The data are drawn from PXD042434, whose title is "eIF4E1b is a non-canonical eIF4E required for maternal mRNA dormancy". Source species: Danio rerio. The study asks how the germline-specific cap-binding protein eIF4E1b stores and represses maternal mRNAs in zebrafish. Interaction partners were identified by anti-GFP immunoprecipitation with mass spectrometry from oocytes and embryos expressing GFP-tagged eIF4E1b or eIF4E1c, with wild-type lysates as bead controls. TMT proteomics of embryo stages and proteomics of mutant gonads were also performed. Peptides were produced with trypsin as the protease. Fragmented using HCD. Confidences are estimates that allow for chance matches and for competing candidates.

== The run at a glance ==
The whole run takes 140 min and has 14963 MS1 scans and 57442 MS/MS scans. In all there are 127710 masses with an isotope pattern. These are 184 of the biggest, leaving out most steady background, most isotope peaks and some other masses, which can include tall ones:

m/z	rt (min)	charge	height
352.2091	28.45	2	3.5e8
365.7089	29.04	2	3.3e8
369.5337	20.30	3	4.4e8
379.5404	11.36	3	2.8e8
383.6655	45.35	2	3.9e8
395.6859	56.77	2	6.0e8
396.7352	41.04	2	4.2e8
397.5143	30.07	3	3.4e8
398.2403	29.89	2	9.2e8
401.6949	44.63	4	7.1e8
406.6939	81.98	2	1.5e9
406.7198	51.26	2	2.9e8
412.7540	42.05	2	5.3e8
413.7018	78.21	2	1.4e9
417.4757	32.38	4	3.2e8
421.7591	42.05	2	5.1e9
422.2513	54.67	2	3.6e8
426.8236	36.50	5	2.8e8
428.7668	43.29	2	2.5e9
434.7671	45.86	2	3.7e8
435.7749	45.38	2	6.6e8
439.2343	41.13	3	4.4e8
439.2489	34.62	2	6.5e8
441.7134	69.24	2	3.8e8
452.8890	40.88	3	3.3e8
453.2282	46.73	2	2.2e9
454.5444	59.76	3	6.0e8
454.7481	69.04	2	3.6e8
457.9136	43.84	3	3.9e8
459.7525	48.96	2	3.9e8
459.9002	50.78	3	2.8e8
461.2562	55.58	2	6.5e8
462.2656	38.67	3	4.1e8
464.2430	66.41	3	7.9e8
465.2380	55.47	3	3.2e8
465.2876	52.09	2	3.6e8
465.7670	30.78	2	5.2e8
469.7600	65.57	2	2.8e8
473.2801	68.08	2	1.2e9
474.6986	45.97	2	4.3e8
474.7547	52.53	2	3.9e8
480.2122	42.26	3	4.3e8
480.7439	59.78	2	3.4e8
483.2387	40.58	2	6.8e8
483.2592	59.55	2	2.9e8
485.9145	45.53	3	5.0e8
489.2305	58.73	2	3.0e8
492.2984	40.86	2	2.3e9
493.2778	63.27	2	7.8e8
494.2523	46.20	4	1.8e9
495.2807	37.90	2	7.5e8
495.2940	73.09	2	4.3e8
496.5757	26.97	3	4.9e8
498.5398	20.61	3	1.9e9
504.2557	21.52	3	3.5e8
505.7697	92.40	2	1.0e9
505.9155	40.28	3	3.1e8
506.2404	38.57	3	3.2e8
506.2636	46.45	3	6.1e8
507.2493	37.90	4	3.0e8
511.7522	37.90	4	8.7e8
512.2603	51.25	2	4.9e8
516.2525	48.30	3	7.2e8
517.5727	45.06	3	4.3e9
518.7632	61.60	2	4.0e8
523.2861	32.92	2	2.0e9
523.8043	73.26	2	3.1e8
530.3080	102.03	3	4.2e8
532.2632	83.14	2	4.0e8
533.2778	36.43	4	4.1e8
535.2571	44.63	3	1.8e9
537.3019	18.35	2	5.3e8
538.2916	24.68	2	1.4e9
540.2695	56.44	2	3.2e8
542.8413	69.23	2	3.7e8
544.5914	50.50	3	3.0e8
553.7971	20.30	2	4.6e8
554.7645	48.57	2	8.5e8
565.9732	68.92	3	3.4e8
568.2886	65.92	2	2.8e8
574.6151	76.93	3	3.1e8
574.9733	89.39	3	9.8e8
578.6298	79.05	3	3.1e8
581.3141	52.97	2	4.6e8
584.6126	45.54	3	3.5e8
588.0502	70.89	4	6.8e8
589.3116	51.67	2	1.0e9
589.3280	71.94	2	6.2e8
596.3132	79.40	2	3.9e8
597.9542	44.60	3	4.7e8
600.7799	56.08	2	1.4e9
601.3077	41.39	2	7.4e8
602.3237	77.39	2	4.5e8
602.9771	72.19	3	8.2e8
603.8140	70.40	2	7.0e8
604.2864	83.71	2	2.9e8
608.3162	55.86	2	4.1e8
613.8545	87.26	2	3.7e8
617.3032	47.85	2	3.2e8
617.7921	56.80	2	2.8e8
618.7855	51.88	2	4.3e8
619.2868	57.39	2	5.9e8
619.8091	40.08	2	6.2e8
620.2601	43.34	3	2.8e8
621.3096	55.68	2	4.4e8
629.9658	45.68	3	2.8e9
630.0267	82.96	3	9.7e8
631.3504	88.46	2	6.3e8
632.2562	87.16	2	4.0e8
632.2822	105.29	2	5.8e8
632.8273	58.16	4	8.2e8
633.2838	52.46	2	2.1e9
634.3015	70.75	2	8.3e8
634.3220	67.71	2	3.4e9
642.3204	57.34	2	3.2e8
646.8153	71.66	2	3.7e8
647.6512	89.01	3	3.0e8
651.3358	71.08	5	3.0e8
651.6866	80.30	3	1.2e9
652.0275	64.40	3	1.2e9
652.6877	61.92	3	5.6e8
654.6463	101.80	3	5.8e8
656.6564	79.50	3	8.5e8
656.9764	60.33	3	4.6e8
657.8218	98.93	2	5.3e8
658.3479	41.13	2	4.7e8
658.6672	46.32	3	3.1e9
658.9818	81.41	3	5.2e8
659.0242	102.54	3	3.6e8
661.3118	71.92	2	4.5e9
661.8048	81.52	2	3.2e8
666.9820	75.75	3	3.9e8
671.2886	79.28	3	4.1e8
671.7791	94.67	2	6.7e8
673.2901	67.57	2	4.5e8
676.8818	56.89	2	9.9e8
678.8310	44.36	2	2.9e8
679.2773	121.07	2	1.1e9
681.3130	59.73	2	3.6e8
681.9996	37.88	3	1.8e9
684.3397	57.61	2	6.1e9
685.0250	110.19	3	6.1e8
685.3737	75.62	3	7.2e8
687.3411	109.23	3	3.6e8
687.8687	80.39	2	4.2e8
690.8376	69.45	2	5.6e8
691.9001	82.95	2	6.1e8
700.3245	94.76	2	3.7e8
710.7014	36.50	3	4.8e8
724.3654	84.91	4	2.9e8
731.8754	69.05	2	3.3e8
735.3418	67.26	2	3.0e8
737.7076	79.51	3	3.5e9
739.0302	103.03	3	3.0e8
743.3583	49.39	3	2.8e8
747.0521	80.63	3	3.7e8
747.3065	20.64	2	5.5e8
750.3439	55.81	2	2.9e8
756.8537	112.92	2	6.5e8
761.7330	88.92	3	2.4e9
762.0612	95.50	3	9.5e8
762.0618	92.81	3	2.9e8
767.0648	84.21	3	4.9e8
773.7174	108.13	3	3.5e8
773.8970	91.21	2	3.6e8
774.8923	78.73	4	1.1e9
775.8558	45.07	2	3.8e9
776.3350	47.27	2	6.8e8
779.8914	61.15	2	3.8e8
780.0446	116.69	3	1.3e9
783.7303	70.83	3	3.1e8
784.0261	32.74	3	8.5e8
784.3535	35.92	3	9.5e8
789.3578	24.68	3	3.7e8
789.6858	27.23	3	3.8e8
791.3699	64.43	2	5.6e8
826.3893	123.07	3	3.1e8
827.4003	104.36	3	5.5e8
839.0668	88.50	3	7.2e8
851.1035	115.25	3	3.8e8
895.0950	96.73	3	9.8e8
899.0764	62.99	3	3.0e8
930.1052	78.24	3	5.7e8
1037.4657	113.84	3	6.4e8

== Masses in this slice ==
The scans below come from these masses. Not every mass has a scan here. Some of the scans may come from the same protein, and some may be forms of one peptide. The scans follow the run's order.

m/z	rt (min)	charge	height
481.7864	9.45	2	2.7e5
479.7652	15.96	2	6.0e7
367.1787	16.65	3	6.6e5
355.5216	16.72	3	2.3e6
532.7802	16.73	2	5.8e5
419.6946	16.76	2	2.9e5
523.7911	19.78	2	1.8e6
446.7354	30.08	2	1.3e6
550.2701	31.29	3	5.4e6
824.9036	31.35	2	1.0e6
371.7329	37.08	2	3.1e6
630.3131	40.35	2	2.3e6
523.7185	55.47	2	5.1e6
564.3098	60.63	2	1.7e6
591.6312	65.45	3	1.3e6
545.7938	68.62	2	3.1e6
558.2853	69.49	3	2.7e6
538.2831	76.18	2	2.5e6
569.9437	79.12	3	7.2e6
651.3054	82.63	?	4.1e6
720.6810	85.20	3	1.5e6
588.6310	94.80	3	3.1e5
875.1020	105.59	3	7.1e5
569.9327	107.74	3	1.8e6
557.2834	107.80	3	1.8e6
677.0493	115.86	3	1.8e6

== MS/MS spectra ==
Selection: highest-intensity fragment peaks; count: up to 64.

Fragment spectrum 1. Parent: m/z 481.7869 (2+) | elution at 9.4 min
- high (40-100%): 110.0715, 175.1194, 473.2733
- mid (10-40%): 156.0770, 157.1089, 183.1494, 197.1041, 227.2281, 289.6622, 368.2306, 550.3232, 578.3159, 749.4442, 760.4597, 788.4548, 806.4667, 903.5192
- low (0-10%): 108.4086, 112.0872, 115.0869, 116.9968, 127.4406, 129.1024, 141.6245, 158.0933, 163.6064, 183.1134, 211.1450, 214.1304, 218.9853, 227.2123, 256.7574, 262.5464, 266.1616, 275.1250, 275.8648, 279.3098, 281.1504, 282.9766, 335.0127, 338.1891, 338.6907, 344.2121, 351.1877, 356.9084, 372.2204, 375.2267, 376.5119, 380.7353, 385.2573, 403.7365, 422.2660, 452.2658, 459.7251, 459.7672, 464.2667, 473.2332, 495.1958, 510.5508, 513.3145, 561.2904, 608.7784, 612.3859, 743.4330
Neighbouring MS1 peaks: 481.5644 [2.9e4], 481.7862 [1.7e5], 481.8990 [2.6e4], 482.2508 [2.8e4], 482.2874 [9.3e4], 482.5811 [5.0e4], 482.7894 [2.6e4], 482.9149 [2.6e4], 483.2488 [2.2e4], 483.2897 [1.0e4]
Annotation: p-17^2 (473.27), y1 (175.12), H immonium (110.07), b5 (578.32), a7 (760.46), b7 (788.45), y3-17 (368.23), y7 (806.47), b5^2 (289.66), a5 (550.32), int PI-28 (183.15), y6 (749.44), y1-18 (157.11), b2-17 (197.10), R-17 immonium (112.09), b5-17 (561.29), y3 (385.26), y5 (612.39), y6^2 (375.23), y4 (513.31), y1-17 (158.09), b2 (214.13), b6^2 (338.19), b3 (351.19), y7^2 (403.74), int PI (211.15), b5-17^2 (281.15)
Possible peptides:
#1 RGHVQPIR, 99%
From: 40S ribosomal protein S26 (rps26, Q6P6E2)

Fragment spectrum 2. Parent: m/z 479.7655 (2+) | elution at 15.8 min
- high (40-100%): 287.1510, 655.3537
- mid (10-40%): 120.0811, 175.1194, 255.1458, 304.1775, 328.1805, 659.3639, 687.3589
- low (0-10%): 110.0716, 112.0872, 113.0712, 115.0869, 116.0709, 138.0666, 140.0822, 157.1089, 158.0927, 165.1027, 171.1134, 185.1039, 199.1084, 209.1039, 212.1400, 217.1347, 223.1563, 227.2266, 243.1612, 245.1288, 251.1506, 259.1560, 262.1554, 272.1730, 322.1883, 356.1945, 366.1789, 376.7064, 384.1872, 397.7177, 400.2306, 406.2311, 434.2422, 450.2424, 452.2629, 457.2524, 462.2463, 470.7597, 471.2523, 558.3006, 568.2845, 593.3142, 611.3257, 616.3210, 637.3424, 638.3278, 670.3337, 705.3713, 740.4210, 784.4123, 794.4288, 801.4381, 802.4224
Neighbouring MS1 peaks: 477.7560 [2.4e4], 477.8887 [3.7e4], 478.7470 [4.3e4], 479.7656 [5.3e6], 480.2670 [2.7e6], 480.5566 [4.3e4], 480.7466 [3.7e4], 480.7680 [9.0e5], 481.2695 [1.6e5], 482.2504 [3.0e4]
Annotation: y7 (655.35), b2-17 (287.15), b7 (687.36), b2 (304.18), y2-17 (255.15), a7 (659.36), y7^2 (328.18), F immonium (120.08), y1 (175.12), y6 (558.30), y5 (457.25), y8-17^2 (397.72), y8^2 (406.23), R-17 immonium (112.09), b6 (616.32), p-17^2 (471.25), b8 (784.41), p-18^2 (470.76), y1-17 (158.09), y7-17 (638.33), y7-18 (637.34), int PTGGA (384.19), y2 (272.17), y8-17 (794.43), int PT (199.11), int PT-28 (171.11), y1-18 (157.11), y4 (400.23), b7-17 (670.33)
Possible peptides:
#1 FRPTGGAPR, 99%
From: 40S ribosomal protein S26 (rps26, Q6P6E2)

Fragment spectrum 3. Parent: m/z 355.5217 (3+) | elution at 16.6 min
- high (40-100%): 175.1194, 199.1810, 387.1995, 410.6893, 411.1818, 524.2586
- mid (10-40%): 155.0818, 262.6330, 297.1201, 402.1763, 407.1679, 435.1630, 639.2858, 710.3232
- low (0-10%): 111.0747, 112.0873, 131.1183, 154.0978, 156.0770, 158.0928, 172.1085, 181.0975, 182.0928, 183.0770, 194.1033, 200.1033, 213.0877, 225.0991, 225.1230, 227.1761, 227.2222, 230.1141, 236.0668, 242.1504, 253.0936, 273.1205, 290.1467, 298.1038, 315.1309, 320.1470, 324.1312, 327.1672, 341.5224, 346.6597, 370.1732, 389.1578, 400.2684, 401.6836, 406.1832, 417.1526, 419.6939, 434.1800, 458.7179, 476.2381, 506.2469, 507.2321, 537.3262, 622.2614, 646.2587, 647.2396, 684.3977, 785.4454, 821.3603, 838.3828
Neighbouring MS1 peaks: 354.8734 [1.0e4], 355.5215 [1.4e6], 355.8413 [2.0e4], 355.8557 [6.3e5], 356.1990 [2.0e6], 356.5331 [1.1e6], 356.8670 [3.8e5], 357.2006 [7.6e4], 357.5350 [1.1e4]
Annotation: y3 (387.20), a2 (199.18), y7-17^2 (411.18), y7-18^2 (410.69), y1 (175.12), y4 (524.26), y6 (710.32), y4^2 (262.63), y5 (639.29), y7^2 (419.69), y3-17 (370.17), int QA-28 (172.11), int IQ (242.15), b2 (227.18), int DH-28 (225.10), y2 (290.15), y5^2 (320.15), int DH (253.09), y7 (838.38), int ADH (324.13), y8^2 (476.24), R-17 immonium (112.09), y3^2 (194.10), y2-17 (273.12), y7-17 (821.36), y6-18^2 (346.66), int QA (200.10), y4-18 (506.25), int QAD (315.13), y1-17 (158.09), int PD (213.09), y4-17 (507.23), y5-17 (622.26)
Possible peptides:
#1 LIQADHPDR, 99%
From: Aromatic-L-amino-acid decarboxylase (ddc, Q7SZR0)

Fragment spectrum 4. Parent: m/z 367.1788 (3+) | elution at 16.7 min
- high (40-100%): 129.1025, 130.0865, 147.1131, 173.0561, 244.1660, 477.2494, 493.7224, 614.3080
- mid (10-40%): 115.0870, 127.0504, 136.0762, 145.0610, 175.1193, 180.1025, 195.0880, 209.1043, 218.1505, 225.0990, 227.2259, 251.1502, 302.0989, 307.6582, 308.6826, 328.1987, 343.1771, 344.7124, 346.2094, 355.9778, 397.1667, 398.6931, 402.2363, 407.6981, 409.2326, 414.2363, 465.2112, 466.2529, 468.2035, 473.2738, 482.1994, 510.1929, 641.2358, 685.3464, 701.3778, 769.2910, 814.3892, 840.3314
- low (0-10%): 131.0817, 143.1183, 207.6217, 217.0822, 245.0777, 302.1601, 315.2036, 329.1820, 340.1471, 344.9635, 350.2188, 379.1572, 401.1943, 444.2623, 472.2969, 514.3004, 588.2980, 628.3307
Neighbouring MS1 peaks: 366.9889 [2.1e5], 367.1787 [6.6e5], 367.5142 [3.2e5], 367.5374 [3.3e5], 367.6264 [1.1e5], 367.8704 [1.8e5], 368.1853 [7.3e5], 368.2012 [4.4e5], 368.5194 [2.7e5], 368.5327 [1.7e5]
Annotation: y1-18 (129.10), y1 (147.11), y1-17 (130.09), y4 (477.25), y5 (614.31), y9^2 (493.72), y7-18^2 (398.69), y5^2 (307.66), y6 (685.35), y2 (218.15), int GDE (302.10), y6^2 (343.18), y8^2 (465.21), y3 (346.21), y7 (814.39), int AHMQ (468.20), y7^2 (407.70), y3-18 (328.20), int HMQ (397.17), int AHM (340.15), y3-17 (329.18), a2 (143.12)
Possible peptides:
#1 LGDEAHMQAK, 99%
From: tRNA (cytosine(34)-C(5))-methyltransferase (nsun2, A5PMI3)

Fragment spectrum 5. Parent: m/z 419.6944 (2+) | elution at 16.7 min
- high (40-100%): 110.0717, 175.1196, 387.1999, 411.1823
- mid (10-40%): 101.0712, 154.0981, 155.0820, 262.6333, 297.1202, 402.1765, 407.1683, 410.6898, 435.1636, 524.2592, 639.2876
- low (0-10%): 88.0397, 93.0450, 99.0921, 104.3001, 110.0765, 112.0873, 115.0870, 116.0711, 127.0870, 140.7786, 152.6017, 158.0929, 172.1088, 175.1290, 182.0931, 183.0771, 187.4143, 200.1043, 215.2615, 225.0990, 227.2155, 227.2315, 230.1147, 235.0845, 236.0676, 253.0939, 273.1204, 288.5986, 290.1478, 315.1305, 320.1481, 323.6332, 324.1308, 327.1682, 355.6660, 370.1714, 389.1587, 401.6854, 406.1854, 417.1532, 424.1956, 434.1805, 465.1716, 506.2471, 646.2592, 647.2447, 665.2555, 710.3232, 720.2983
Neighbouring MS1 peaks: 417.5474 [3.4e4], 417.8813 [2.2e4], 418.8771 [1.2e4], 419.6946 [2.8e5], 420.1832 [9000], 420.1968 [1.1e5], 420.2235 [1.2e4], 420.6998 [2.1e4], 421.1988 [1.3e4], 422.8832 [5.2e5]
Against scan 3, this peptide measures about 226.17 Da lighter. Recurring here: that scan's y1, y2, y3, y4, y4^2, y5, y5^2 and y6.
Annotation: y3 (387.20), H immonium (110.07), y1 (175.12), p-17^2 (411.18), y4 (524.26), p-18^2 (410.69), y4^2 (262.63), y5 (639.29), b4-17 (435.16), b3-18 (297.12), a1 (101.07), b2-18 (182.09), a2 (172.11), y6 (710.32), y3-17 (370.17), int DH-28 (225.10), int DH (253.09), y6^2 (355.67), y2 (290.15), b2-17 (183.08), b4-18 (434.18), b6-18 (646.26), y5^2 (320.15), y2-17 (273.12), D immonium (88.04), b6-17 (647.24), R-17 immonium (112.09), y1-17 (158.09), b6-18^2 (323.63), int ADH (324.13), y4-18 (506.25), int DHPD (465.17), b3 (315.13), b2 (200.10)
Possible peptides:
#1 QADHPDR, 99%
From: Aromatic-L-amino-acid decarboxylase (ddc, Q7SZR0)

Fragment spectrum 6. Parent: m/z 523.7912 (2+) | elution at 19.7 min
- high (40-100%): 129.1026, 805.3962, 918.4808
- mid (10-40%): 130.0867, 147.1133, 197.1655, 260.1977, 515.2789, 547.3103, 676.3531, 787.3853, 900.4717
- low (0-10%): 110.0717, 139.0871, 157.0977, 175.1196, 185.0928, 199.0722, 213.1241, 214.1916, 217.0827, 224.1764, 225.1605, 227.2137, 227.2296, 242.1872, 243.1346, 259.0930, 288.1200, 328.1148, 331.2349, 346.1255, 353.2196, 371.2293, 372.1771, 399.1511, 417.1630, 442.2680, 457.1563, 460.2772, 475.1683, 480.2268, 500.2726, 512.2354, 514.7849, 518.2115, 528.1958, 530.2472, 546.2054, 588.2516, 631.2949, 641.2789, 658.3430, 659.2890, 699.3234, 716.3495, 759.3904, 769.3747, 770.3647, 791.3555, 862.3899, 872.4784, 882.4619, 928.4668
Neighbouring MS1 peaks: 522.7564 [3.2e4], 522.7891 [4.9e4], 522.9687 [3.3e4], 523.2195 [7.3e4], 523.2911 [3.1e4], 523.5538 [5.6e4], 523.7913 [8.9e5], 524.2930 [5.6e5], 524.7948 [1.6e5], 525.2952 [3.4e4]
Annotation: y1-18 (129.10), y7 (805.40), y8 (918.48), y1 (147.11), b7 (787.39), y1-17 (130.09), p-17^2 (515.28), y6 (676.35), y2 (260.20), b8 (900.47), y5 (547.31), y3 (331.23), b6 (716.35), b2 (242.19), int SEA (288.12), b2-18 (224.18), b7-18 (769.37), b2-17 (225.16), b7-17 (770.36), a8 (872.48), a7 (759.39), int EES-18 (328.11), int ES (217.08), b3-18 (353.22), y4 (460.28), a2 (214.19), b6-17 (699.32), int ESEA (417.16), p-18^2 (514.78), int EESE (475.17), int EES (346.13), b4 (500.27), b8-18 (882.46), y4-18 (442.27), int ES-18 (199.07), int EE (259.09), int LE (243.13), int LEE (372.18), b3 (371.23), y6-18 (658.34)
Possible peptides:
#1 KLEESEALK, 99%
From: Mitochondrial import inner membrane translocase subunit TIM44 (timm44, Q5BLH8)

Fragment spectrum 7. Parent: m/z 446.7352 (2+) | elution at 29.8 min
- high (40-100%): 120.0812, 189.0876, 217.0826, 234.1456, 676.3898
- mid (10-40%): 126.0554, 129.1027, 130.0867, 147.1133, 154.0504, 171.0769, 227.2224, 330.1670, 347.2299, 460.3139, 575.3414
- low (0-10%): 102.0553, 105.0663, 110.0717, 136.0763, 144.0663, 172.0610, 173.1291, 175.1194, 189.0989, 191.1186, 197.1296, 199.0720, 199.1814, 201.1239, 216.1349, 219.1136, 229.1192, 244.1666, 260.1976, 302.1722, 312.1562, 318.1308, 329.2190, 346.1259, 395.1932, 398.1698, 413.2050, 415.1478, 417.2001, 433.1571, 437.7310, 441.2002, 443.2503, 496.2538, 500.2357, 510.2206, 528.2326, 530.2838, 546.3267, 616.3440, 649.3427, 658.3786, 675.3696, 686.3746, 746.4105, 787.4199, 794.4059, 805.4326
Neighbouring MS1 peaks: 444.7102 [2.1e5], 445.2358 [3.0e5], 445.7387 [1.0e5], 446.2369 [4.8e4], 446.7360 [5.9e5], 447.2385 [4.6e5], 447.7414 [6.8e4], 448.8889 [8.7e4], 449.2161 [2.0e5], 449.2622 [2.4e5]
Annotation: a2 (189.09), b2 (217.08), y6 (676.39), y2 (234.15), int TDI (330.17), y3 (347.23), y1-18 (129.10), y1 (147.11), y4 (460.31), y5 (575.34), y1-17 (130.09), E immonium (102.06), y2-18 (216.13), y7-18 (787.42), int IS (201.12), int TDII (443.25), b2-18 (199.07), p-18^2 (437.73), b4-18 (415.15), y7 (805.43), y6-18 (658.38), int DI (229.12), b5-18 (528.23), b4 (433.16), int ETD (346.13), b3 (318.13), int TDI-18 (312.16), y3-18 (329.22), int IS-28 (173.13)
Possible peptides:
#1 SETDIISK, 99%
From: Aromatic-L-amino-acid decarboxylase (ddc, Q7SZR0)

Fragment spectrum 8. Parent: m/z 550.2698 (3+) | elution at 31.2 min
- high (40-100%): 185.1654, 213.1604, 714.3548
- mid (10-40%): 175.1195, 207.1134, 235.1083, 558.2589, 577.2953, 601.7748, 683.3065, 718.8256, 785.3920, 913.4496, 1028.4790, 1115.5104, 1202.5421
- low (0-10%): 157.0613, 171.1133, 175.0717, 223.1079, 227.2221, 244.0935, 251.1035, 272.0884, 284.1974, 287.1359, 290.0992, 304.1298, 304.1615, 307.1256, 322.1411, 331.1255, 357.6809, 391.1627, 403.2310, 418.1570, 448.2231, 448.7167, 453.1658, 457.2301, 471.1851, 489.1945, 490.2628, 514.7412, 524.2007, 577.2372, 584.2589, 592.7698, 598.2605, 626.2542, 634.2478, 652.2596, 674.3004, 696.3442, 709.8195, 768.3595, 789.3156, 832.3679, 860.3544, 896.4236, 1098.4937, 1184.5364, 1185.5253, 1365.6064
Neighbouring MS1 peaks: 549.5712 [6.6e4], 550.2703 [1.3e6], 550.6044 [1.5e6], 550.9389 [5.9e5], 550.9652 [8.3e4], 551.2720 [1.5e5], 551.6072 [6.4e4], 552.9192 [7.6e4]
Annotation: a2 (185.17), y6 (714.35), b2 (213.16), y11^2 (601.77), int AY-28 (207.11), y5 (577.30), y11 (1202.54), y13^2 (718.83), y7 (785.39), y12^2 (683.31), y10^2 (558.26), y1 (175.12), y8 (913.45), y10 (1115.51), int AY (235.11), y9 (1028.48), y4 (490.26), b3 (284.20), y11-18^2 (592.77), y8-17^2 (448.72), y13-18^2 (709.82), y9^2 (514.74), y6^2 (357.68), y12-18^2 (674.30), y8-18^2 (448.22), int AYS (322.14), y8-17 (896.42), int YS (251.10), int YS-28 (223.11), y14^2 (768.36), int VA (171.11), y2 (304.16), int SSDQ (418.16), y11-17 (1185.53), y8^2 (457.23), y3 (403.23), int AYS-18 (304.13), int SS (175.07), int DQ (244.09), y11-18 (1184.54), int SSD (290.10), int SS-18 (157.06), int YSSD (453.17), int SSD-18 (272.09), int SDQ (331.13), y6-18 (696.34), y12 (1365.61), y2-17 (287.14), y10-17 (1098.49)
Possible peptides:
#1 LVAYSSDQAHSSVER, 99%
From: Aromatic-L-amino-acid decarboxylase (ddc, Q7SZR0)

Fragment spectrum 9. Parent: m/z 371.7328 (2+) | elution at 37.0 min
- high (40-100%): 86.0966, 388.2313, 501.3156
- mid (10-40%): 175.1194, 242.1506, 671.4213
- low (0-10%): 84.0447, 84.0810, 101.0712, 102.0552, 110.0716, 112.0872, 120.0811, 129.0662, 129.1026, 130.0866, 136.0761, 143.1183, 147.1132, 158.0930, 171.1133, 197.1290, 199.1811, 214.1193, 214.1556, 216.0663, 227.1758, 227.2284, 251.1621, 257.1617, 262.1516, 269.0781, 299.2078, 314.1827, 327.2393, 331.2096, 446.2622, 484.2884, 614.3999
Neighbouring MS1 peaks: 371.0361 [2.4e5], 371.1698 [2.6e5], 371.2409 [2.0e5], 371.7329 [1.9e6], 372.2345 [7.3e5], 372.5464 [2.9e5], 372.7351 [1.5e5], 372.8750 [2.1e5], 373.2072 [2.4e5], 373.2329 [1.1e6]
Annotation: L/I immonium (86.10), y4 (388.23), y5 (501.32), b3 (242.15), y1 (175.12), y7 (671.42), int LI-28 (199.18), y6 (614.40), b2 (129.07), y3 (331.21), int GL-28 (143.12), y1-17 (158.09), y5^2 (251.16), a2 (101.07), int GL (171.11), y5-17 (484.29), a3 (214.16), y3-17 (314.18), y2-17 (257.16), int LI (227.18), int GGV (214.12), R-17 immonium (112.09)
Possible peptides:
#1 AGLIGGVR, 99%
From: Aromatic-L-amino-acid decarboxylase (ddc, Q7SZR0)

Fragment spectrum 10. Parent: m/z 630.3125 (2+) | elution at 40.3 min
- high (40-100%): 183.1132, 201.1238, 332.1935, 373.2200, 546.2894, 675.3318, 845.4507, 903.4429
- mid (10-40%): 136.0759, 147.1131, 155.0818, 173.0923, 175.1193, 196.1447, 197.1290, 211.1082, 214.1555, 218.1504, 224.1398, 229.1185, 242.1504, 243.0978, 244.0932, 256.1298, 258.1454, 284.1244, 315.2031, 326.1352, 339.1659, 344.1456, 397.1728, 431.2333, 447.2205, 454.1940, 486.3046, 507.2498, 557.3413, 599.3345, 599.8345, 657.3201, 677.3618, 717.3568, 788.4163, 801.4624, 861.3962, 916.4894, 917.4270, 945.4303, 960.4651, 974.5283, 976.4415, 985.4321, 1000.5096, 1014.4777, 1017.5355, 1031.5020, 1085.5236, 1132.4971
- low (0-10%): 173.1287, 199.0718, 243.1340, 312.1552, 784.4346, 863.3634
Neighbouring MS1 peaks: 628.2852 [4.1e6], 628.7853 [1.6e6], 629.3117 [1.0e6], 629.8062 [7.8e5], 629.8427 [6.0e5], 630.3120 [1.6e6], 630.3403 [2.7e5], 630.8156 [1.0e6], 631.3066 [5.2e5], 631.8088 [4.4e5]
Annotation: a2 (201.12), y8 (903.44), y6 (675.33), y5 (546.29), y3 (332.19), y1 (147.11), y7 (788.42), int EVD-18 (326.14), y4 (447.22), y9-17 (1014.48), b2-18 (211.11), b4-18 (454.19), y9 (1031.50), b3-18 (339.17), y9-18^2 (507.25), int EVD (344.15), b2 (229.12), y6-18 (657.32), y2-17 (258.15)
Possible peptides:
#1 EVQDLEVDGQK, 99%
From: tRNA (cytosine(34)-C(5))-methyltransferase (nsun2, A5PMI3)

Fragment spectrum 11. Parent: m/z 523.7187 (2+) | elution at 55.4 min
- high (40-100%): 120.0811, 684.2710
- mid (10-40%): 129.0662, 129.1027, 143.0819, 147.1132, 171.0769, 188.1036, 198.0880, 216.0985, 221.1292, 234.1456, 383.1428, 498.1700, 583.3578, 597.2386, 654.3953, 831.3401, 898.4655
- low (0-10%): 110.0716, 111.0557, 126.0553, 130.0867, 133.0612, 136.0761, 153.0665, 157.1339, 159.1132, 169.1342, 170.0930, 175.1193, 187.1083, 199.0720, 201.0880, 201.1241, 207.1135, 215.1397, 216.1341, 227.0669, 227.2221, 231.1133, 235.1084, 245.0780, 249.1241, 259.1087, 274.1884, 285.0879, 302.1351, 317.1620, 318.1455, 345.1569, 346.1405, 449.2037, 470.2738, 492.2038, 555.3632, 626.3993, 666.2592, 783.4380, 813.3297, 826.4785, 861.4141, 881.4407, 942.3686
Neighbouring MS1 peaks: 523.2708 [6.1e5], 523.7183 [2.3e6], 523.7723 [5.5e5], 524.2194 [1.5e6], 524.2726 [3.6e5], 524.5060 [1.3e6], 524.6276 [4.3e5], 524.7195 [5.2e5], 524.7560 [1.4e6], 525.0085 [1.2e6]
Annotation: F immonium (120.08), y6 (684.27), a2 (188.10), y7 (831.34), y4 (498.17), y3 (383.14), b2 (216.10), y5 (597.24), y2 (234.15), y1-18 (129.10), y1 (147.11), int TF-28 (221.13), b2-18 (198.09), int SVD (302.14), int FS (235.11), y1-17 (130.09), int TF-18 (231.11), b3-18 (345.16), int SV (187.11), int SV-28 (159.11), y2-18 (216.13), int FSVD (449.20), y6-18 (666.26), b2-17 (199.07), y7-18 (813.33), b3-17 (346.14), int FS-28 (207.11), int TF (249.12)
Possible peptides:
#1 NTFSVDC[+45.9877]SK, 90%
From: Filamin-A isoform X1 (flna, A0A8M3AYA1)

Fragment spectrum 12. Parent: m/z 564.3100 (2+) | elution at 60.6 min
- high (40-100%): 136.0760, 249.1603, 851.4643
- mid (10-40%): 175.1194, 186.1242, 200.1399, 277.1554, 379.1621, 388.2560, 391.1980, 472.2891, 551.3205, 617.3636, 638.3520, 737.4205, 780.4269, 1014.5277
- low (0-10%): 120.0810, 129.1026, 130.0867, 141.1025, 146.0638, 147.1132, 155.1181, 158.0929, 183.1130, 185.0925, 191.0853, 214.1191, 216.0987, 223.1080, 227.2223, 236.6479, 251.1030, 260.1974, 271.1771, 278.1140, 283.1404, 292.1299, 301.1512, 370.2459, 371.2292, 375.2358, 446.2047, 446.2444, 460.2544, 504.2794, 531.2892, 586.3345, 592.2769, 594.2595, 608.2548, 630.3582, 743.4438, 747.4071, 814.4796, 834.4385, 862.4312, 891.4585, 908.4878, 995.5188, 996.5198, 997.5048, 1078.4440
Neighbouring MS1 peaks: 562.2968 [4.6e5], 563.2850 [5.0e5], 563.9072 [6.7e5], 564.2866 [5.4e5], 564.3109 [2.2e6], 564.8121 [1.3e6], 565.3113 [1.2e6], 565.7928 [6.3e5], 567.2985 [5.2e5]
Annotation: Y immonium (136.08), a2 (249.16), y7 (851.46), y5 (638.35), b2 (277.16), y6 (737.42), y8 (1014.53), int SYQ (379.16), int NV-28 (186.12), y4 (551.32), b3 (391.20), y3 (388.26), y2 (260.20), int NV (214.12), int YN (278.11), y7-17 (834.44), y8-18 (996.52), y1 (147.11), y3-17 (371.23), y1-18 (129.10), int YQ (292.13), y8-17 (997.50), y3-18 (370.25), int NVS-18 (283.14), y1-17 (130.09), int SY-28 (223.11), int SY (251.10), int NVS (301.15)
Possible peptides:
#1 LYNVSYQLK, 99%
From: Filamin-A isoform X1 (flna, A0A8M3AYA1)
Likely co-fragmented peptide: MSQYLESLR, 2+, precursor 563.78. Ions: y1 (175.12), y3 (375.24), y4 (504.28), y5 (617.36), y6 (780.43), y7 (908.49), y8 (995.52)

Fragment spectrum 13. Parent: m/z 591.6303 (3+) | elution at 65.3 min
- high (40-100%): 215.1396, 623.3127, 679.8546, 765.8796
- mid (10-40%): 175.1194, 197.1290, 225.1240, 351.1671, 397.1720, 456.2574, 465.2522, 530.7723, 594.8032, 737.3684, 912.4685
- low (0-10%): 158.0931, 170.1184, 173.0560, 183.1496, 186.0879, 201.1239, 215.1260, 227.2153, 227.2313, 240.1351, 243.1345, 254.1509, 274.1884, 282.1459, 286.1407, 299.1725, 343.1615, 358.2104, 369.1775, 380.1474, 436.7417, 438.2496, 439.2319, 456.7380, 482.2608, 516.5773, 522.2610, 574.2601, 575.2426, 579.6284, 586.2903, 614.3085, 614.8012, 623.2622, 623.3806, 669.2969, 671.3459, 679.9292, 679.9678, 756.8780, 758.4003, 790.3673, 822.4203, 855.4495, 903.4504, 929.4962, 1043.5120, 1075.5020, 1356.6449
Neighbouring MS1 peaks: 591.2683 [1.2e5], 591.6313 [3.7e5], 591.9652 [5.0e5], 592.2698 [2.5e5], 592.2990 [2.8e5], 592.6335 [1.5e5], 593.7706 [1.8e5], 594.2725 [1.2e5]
Annotation: y11^2 (623.31), y14^2 (765.88), y12^2 (679.85), a2 (215.14), y1 (175.12), y9^2 (530.77), y4 (456.26), b4-18 (397.17), b2-18 (225.12), y8^2 (465.25), y10^2 (594.80), y13^2 (737.37), y8-17 (912.47), y9-17 (1043.51), y7-17 (855.45), y11-17^2 (614.80), y14-18^2 (756.88), int GQ (186.09), b2 (243.13), y7^2 (436.74), y10-17^2 (586.29), int LGQ (299.17), b3-18 (282.15), y12-17^2 (671.35), int IGD (286.14), y4-17 (439.23), y8-17^2 (456.74), int GD (173.06), y15^2 (822.42), y11-18^2 (614.31), y8 (929.50), y1-17 (158.09), y9-17^2 (522.26), y6-17 (758.40), int GDLG (343.16), y4-18 (438.25)
Possible peptides:
#1 EIGDLGQMGPYRPPSR, 99%
From: Mitochondrial import inner membrane translocase subunit TIM44 (timm44, Q5BLH8)

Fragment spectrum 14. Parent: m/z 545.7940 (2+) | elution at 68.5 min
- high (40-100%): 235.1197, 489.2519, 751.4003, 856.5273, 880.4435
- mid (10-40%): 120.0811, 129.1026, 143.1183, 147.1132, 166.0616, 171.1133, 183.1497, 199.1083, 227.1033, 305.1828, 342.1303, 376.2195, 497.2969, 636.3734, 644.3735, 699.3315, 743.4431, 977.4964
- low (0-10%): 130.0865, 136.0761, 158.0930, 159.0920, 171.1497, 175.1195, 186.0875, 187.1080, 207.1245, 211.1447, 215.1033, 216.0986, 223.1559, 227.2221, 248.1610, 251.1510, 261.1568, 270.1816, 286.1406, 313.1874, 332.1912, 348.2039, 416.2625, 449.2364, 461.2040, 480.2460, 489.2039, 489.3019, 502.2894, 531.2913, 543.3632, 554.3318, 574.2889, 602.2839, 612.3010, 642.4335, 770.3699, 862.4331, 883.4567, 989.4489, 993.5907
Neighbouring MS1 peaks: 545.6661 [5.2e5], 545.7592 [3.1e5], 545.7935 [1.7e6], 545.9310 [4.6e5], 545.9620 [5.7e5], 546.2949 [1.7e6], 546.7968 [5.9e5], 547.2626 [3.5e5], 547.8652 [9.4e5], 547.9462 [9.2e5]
Annotation: y9^2 (489.25), y8 (880.44), y7 (751.40), y9 (977.50), int PE-28 (199.11), int PE (227.10), y4 (376.22), y1-18 (129.10), y6 (636.37), y3 (305.18), y1 (147.11), int PED (342.13), F immonium (120.08), a2 (183.15), y9-18^2 (480.25), y5 (489.30), b2 (211.14), y8-18 (862.43), y1-17 (130.09), a5 (574.29), b5 (602.28), y2 (248.16)
Possible peptides:
#1 LPEDFLAGTK, 99%
From: Aromatic-L-amino-acid decarboxylase (ddc, Q7SZR0)

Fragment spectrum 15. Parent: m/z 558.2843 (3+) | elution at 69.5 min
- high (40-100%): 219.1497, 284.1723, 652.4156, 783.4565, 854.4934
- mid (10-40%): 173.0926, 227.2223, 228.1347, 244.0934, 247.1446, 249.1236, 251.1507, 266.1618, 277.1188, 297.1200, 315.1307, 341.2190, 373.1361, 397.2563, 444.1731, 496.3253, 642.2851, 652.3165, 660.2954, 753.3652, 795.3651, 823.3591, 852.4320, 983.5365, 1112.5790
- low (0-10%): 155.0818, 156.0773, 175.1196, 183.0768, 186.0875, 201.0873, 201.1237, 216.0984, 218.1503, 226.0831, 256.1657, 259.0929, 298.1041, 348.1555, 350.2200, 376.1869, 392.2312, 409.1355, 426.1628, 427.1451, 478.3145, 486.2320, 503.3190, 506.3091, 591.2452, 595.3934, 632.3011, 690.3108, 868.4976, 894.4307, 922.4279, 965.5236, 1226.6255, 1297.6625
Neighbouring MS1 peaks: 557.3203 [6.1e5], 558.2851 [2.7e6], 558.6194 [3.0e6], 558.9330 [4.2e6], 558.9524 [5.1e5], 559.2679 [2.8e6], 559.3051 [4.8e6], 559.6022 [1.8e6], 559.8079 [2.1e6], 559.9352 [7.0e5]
Annotation: a2 (219.15), y6 (652.42), y2 (284.17), y8 (854.49), y7 (783.46), b2 (247.14), y9 (983.54), y3 (397.26), y4 (496.33), int FE (277.12), y2-18 (266.16), int FE-28 (249.12), int EAN-18 (297.12), int NE (244.09), int EANE (444.17), y10 (1112.58), int EAN (315.13), int LH (251.15), int NEE (373.14), int EA-28 (173.09), int AN (186.09), y5 (595.39), y11 (1226.63), int EA (201.09), int EA-18 (183.08), int FEA (348.16), b3 (376.19), y12 (1297.66), b6 (690.31), y9-18 (965.52), int GVV (256.17), y4-18 (478.31), y7^2 (392.23), int NE-18 (226.08), int EE (259.09), int VLH (350.22), int NE-28 (216.10)
Possible peptides:
#1 VFEANEEAMGVVLHK, 99%
From: Mitochondrial import inner membrane translocase subunit TIM44 (timm44, Q5BLH8)

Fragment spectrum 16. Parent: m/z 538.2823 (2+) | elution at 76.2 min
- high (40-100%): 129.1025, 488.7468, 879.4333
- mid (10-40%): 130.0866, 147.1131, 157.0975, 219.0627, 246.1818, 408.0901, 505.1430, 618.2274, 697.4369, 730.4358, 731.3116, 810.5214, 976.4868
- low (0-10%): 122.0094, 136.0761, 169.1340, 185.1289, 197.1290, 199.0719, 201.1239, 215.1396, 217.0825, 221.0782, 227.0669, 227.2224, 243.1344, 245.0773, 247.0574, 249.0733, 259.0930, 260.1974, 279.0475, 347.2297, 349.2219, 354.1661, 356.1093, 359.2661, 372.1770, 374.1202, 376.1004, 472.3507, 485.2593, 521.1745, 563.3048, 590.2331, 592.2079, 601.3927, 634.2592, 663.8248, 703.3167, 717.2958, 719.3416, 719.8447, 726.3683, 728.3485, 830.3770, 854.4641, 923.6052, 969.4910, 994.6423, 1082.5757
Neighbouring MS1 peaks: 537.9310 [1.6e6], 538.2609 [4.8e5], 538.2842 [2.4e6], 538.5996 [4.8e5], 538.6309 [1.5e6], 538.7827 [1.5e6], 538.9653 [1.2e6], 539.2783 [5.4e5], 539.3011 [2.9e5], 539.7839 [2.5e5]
Annotation: y1-18 (129.10), y8^2 (488.75), y7 (879.43), y1 (147.11), y1-17 (130.09), y6 (730.44), int PC[+45.9877]EEI (618.23), int PC[+45.9877]EE (505.14), y8 (976.49), int PC[+45.9877]EEIL (731.31), int C[+45.9877]EE (408.09), y2 (246.18), int C[+45.9877]EEI (521.17), a2 (169.13), int PC[+45.9877]E (376.10), y3 (359.27), b2 (197.13), y5 (601.39), int EEI (372.18), y4 (472.35), b6 (717.30), b7 (830.38), int EEIL (485.26), int EEI-18 (354.17)
Possible peptides:
#1 VPC[+45.9877]EEILVK, 90%
From: Filamin-A isoform X1 (flna, A0A8M3AYA1)
Likely co-fragmented peptide: GVEDELDKYSESLK, 3+, precursor 537.93. Ions: b2 (157.10), y2 (260.20), y3 (347.23), y5 (563.30), y6 (726.37), y7 (854.46), y8 (969.49), y9 (1082.58)

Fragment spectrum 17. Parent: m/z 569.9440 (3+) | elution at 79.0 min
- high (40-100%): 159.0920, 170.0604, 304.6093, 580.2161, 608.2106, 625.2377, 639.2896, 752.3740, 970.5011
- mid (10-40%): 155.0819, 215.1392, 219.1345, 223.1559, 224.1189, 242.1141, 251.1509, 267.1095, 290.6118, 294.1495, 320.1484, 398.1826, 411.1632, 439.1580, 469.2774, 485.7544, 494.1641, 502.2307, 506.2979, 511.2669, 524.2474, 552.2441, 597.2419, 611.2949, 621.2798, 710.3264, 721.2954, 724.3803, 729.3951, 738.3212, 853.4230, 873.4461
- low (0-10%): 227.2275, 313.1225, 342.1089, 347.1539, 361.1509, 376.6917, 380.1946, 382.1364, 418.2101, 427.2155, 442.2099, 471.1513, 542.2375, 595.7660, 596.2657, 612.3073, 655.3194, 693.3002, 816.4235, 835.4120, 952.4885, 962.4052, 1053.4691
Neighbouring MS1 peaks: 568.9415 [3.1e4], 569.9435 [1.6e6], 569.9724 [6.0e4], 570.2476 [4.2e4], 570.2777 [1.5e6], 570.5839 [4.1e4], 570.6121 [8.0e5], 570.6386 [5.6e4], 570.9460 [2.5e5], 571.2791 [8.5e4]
Annotation: W immonium (159.09), int PGSPYH (639.29), y9 (970.50), b5 (625.24), y2 (219.13), int GDEH (439.16), int PYH (398.18), a5 (597.24), int PGSPY (502.23), y4 (469.28), y6 (729.40), b6 (738.32), int PYHI (511.27), int PGS (242.11), y9^2 (485.75), a6 (710.33), y8 (873.45), y9-18 (952.49), int DEH (382.14), b5^2 (313.12), int EHI (380.19), y7 (816.42)
Possible peptides:
#1 WGDEHIPGSPYHITV, 99%
From: Filamin-A isoform X1 (flna, A0A8M3AYA1)

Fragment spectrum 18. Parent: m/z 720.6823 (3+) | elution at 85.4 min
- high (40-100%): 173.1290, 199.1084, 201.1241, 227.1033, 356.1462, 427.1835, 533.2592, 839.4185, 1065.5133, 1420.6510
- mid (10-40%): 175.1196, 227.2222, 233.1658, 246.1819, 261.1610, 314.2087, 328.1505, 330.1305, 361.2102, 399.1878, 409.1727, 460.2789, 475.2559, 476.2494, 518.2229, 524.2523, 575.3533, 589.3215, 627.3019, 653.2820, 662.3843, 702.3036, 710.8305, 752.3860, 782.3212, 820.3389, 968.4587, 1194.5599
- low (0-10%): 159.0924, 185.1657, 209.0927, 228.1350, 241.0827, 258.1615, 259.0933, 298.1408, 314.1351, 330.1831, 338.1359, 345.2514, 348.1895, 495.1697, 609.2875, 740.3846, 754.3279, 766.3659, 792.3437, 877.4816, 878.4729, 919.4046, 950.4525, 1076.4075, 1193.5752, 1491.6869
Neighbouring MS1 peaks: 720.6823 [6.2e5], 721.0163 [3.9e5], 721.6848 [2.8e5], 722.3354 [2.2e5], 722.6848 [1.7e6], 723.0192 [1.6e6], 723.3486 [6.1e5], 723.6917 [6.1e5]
Annotation: int PE (227.10), y9 (1065.51), int PEE (356.15), y3^2 (173.13), b2 (201.12), int PEEA (427.18), int PE-28 (199.11), y9^2 (533.26), y7 (839.42), y12 (1420.65), y8 (968.46), y2 (246.18), int PEEAPE (653.28), y4 (460.28), y5 (589.32), y6 (752.39), b3 (314.21), y9-18^2 (524.25), y12^2 (710.83), y10 (1194.56), int EEA (330.13), y3 (345.25), int PES (314.14), y13 (1491.69), y8-18 (950.45), int EE (259.09), b7 (740.38), int PEE-18 (338.14), int EE-18 (241.08), int PE-18 (209.09), int EAP (298.14)
Possible peptides:
#1 SLIPEEAPEEPESYEDVVK, 99%
From: Aromatic-L-amino-acid decarboxylase (ddc, Q7SZR0)

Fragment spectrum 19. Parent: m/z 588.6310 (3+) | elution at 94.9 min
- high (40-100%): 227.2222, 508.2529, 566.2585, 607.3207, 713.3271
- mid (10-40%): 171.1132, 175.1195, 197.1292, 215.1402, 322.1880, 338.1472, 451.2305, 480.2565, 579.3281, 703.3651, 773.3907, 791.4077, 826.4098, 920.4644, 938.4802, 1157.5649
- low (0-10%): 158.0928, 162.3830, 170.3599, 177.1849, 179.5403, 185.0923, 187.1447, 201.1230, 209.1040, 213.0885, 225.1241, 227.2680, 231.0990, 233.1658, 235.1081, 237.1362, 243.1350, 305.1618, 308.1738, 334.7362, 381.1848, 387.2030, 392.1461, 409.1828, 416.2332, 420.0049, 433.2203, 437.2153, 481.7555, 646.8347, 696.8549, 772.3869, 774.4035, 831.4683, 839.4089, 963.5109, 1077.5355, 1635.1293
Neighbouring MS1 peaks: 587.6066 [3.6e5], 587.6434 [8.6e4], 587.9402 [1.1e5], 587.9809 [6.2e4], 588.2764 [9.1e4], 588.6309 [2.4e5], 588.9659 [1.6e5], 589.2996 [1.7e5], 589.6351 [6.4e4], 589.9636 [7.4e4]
Annotation: y5 (713.33), b6 (607.32), y4 (566.26), b5 (508.25), y9 (1157.56), y3 (451.23), y2 (322.19), y1 (175.12), y6 (826.41), a5 (480.26), int EAH (338.15), b9 (938.48), b8-18 (773.39), a6 (579.33), b2 (171.11), int VP (197.13), b8 (791.41), b9-18 (920.46), int AH (209.10), int PS (185.09), y1-17 (158.09), int EAHV (437.22), int AEAH (409.18), int HV (237.14), int SF (235.11), int AHV (308.17), y2-17 (305.16), b8-18^2 (387.20), int FDE (392.15), y3-18 (433.22)
Possible peptides:
#1 VAEAHVPSFIFDEFR, 98%
From: WASH complex subunit 5 (washc5, Q7ZVM1)

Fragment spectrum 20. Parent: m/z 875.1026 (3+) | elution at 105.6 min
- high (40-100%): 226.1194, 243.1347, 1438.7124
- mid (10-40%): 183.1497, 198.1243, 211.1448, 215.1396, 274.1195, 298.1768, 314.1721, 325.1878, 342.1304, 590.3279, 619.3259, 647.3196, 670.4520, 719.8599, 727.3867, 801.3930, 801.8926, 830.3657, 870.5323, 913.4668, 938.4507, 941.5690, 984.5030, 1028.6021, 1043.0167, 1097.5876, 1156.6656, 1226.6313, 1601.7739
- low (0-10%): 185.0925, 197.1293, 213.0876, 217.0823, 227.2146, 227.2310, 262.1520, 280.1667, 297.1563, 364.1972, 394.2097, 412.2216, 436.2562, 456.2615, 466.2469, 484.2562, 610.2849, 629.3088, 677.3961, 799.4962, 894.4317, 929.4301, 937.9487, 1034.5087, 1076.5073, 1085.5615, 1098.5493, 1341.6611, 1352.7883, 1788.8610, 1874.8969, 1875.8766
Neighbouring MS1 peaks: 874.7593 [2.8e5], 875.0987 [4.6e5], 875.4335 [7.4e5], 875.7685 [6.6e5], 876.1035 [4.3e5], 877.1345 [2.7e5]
Annotation: y12 (1438.71), int PQ (226.12), b2 (243.13), y12^2 (719.86), y17^2 (1043.02), y6 (727.39), y8 (984.50), y7 (913.47), y13 (1601.77), a2 (215.14), y13^2 isotope (801.89), y5 (590.33), int PL-28 (183.15), int PQ-28 (198.12), int PLS (298.18), y13^2 (801.39), y15^2 isotope (938.45), int SW (274.12), int PL (211.14), b3 (314.17), int PLSWY (647.32), y9 (1097.59), y10 (1226.63), int PDE (342.13), y15^2 (937.95), y11 (1341.66), int PLS-18 (280.17), int PLSW (484.26), int APQ (297.16), int PD (213.09), y14^2 (894.43), y17-17^2 (1034.51), int APQP (394.21), y15-17^2 (929.43), y15 (1874.90), int PD-28 (185.09), y6^2 (364.20), int PQPL (436.26), y2 (262.15)
Possible peptides:
#1 IEAPQPLSWYPDELAWHTNLSR, 99%
From: tRNA (cytosine(34)-C(5))-methyltransferase (nsun2, A5PMI3)

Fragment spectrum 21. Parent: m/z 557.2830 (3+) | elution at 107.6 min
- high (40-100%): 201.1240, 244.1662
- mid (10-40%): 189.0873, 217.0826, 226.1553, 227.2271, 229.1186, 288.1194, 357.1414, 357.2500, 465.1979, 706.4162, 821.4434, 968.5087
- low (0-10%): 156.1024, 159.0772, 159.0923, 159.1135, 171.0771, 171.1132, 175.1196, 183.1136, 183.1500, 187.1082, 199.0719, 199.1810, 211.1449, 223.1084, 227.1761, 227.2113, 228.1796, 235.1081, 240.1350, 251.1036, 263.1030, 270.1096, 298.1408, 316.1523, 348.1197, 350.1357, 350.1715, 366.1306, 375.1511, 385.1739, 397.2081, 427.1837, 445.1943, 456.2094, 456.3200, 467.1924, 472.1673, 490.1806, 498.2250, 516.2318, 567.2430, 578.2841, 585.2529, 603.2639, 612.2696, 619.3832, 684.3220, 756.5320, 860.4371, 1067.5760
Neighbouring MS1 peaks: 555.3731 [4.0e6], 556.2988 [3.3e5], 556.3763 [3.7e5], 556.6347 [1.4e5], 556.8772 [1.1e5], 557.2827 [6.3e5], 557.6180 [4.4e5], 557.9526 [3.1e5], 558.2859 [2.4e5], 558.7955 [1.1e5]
Annotation: a2 (201.12), y2 (244.17), int SE (217.08), y7 (821.44), y3 (357.25), y6 (706.42), y8 (968.51), int SEA (288.12), int SE-28 (189.09), b2 (229.12), int DSYV (465.20), y2-18 (226.16), y4 (456.32), b6-18 (585.25), int SYV (350.17), int DSY (366.13), int FD (263.10), int FD-28 (235.11), y5 (619.38), int SY-28 (223.11), int SV-28 (159.11), int DSY-18 (348.12), int SY (251.10), b3-18 (298.14), b4-18 (427.18), int SEA-18 (270.11), b6 (603.26), int FDS (350.14), b7-18 (684.32), b5 (516.23), b3 (316.15), int SEAS (375.15), b4 (445.19), int SV (187.11), int AS (159.08), b5-18 (498.23), int LP (211.14), y9 (1067.58), int SE-18 (199.07), int LP-28 (183.15)
Possible peptides:
#1 DISEASVFDSYVLPK, 99%
From: 40S ribosomal protein S26 (rps26, Q6P6E2)

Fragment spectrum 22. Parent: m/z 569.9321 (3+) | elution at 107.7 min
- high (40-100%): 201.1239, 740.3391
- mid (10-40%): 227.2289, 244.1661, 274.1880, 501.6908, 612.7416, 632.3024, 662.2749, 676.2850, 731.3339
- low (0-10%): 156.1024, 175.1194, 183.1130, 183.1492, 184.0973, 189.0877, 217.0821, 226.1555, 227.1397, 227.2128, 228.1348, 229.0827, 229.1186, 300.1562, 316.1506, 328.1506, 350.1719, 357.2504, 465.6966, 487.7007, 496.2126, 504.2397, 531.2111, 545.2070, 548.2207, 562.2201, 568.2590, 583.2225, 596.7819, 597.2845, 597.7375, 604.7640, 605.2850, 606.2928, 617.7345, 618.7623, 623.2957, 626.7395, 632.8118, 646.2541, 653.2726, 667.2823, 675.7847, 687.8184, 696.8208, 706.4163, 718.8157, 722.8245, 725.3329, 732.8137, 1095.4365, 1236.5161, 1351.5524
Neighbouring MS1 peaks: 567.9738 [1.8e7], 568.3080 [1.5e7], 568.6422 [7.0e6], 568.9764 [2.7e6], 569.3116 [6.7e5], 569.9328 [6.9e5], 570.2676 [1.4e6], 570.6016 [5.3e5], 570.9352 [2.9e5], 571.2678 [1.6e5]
Against scan 21, the neutral mass is about 37.95 Da heavier. The peaks in common include scan 21's b2, b3, y2, y3 and y6.
Annotation: a2 (201.12), y13^2 (740.34), y2 (244.17), y13-18^2 (731.33), y11^2 (632.30), y2-18 (226.16), b2 (229.12), y12-18^2 (687.82), y11-18^2 (623.30), int SE (217.08), y6 (706.42), y12^2 (696.82), y3 (357.25), y10^2 isotope (597.28), b3 (316.15), y10^2 (596.78), int SYV (350.17), y2-17 (227.14), int SE-28 (189.09)
Possible peptides:
#1 DISEASVFDSYVLPK, carrying a calcium ion in place of two protons (+37.947 Da) at an undetermined site, 90%
From: 40S ribosomal protein S26 (rps26, Q6P6E2)

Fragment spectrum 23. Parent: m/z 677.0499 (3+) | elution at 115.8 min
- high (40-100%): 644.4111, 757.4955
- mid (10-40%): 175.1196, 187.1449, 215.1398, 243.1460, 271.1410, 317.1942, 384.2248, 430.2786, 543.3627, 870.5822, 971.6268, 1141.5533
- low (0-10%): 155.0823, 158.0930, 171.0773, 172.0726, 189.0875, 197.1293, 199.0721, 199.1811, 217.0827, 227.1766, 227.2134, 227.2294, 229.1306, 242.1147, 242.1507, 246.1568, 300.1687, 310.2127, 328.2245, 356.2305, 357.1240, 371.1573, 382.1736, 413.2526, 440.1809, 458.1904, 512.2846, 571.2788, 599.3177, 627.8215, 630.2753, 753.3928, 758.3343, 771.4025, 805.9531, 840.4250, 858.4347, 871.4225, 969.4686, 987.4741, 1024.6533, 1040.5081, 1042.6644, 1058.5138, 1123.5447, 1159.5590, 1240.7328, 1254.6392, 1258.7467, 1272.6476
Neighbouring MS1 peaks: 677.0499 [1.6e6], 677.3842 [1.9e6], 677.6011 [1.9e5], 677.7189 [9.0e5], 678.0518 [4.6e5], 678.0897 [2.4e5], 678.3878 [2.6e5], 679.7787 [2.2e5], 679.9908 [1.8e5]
Annotation: y6 (644.41), y7 (757.50), y4 (430.28), b4 (271.14), y5 (543.36), a4 (243.15), y3 (317.19), y8 (870.58), b13-18 (1141.55), y9 (971.63), y1 (175.12), int TL-28 (187.14), b5 (384.22), int TL (215.14), a5 (356.23), y2 (246.16), y10 (1042.66), b6 (512.28), b11 (987.47), b13 (1159.56), b12 (1058.51), int IQ (242.15), b14-18 (1254.64), b9 (771.40), int TLI-18 (310.21), int LI-28 (199.18), int TL-18 (197.13), y10-18 (1024.65), y1-17 (158.09), b14 (1272.65), b9-18 (753.39), int LI (227.18), b3 (172.07), b11-18 (969.47), y2-17 (229.13), y3-17 (300.17), y12 (1258.75), y4-17 (413.25), b10 (858.43), b12-18 (1040.51), y12-18 (1240.73), int TLI (328.22), int SE (217.08), b7 (599.32), int SE-18 (199.07), b10-18 (840.43), int ST (189.09), int ST-18 (171.08)
Possible peptides:
#1 GGGVIQSTASEATLITLLAAR, 99%
From: Aromatic-L-amino-acid decarboxylase (ddc, Q7SZR0)

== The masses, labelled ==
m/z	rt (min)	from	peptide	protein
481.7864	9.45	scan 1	RGHVQPIR	rps26
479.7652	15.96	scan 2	FRPTGGAPR	rps26
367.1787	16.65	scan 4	LGDEAHMQAK	nsun2
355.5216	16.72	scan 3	LIQADHPDR	ddc
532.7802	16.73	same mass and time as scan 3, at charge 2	LIQADHPDR	ddc
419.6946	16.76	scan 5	QADHPDR	ddc
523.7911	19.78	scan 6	KLEESEALK	timm44
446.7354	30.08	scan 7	SETDIISK	ddc
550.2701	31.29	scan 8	LVAYSSDQAHSSVER	ddc
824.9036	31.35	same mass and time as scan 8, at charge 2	LVAYSSDQAHSSVER	ddc
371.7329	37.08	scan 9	AGLIGGVR	ddc
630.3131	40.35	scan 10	EVQDLEVDGQK	nsun2
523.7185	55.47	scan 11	NTFSVDC[+45.9877]SK	flna
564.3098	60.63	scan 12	LYNVSYQLK	flna
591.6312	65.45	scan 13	EIGDLGQMGPYRPPSR	timm44
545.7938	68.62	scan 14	LPEDFLAGTK	ddc
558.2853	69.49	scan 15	VFEANEEAMGVVLHK	timm44
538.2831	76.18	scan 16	VPC[+45.9877]EEILVK	flna
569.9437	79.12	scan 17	WGDEHIPGSPYHITV	flna
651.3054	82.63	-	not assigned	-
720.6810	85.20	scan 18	SLIPEEAPEEPESYEDVVK	ddc
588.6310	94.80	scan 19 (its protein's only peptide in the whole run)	VAEAHVPSFIFDEFR	washc5 (rests on one peptide)
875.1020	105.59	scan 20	IEAPQPLSWYPDELAWHTNLSR	nsun2
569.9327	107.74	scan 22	DISEASVFDSYVLPK, carrying a calcium ion in place of two protons (+37.947 Da) at an undetermined site	rps26
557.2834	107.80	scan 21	DISEASVFDSYVLPK	rps26
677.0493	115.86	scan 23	GGGVIQSTASEATLITLLAAR	ddc

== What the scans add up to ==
- Scans 1, 2, 21 and 22: 3 peptides of 40S ribosomal protein S26 (rps26, Q6P6E2). These scans cover residues 15-22, 52-66 and 101-109 of its 115 residues.
- Scans 3, 5, 7, 8, 9, 14, 18 and 23: 8 peptides of Aromatic-L-amino-acid decarboxylase (ddc, Q7SZR0). These scans cover residues 40-58, 128-137, 140-160 and 166-205 of its 480 residues.
- Scans 4, 10 and 20: 3 peptides of tRNA (cytosine(34)-C(5))-methyltransferase (nsun2, A5PMI3). These scans cover residues 95-127 and 637-646 of its 766 residues.
- Scans 6, 13 and 15: 3 peptides of Mitochondrial import inner membrane translocase subunit TIM44 (timm44, Q5BLH8). These scans cover residues 91-99, 190-205 and 223-237 of its 452 residues.
- Scans 11, 12, 16 and 17: 4 peptides of Filamin-A isoform X1 (flna, A0A8M3AYA1). These scans cover residues 2482-2490, 2505-2513, 2519-2527 and 2538-2552 of its 2552 residues.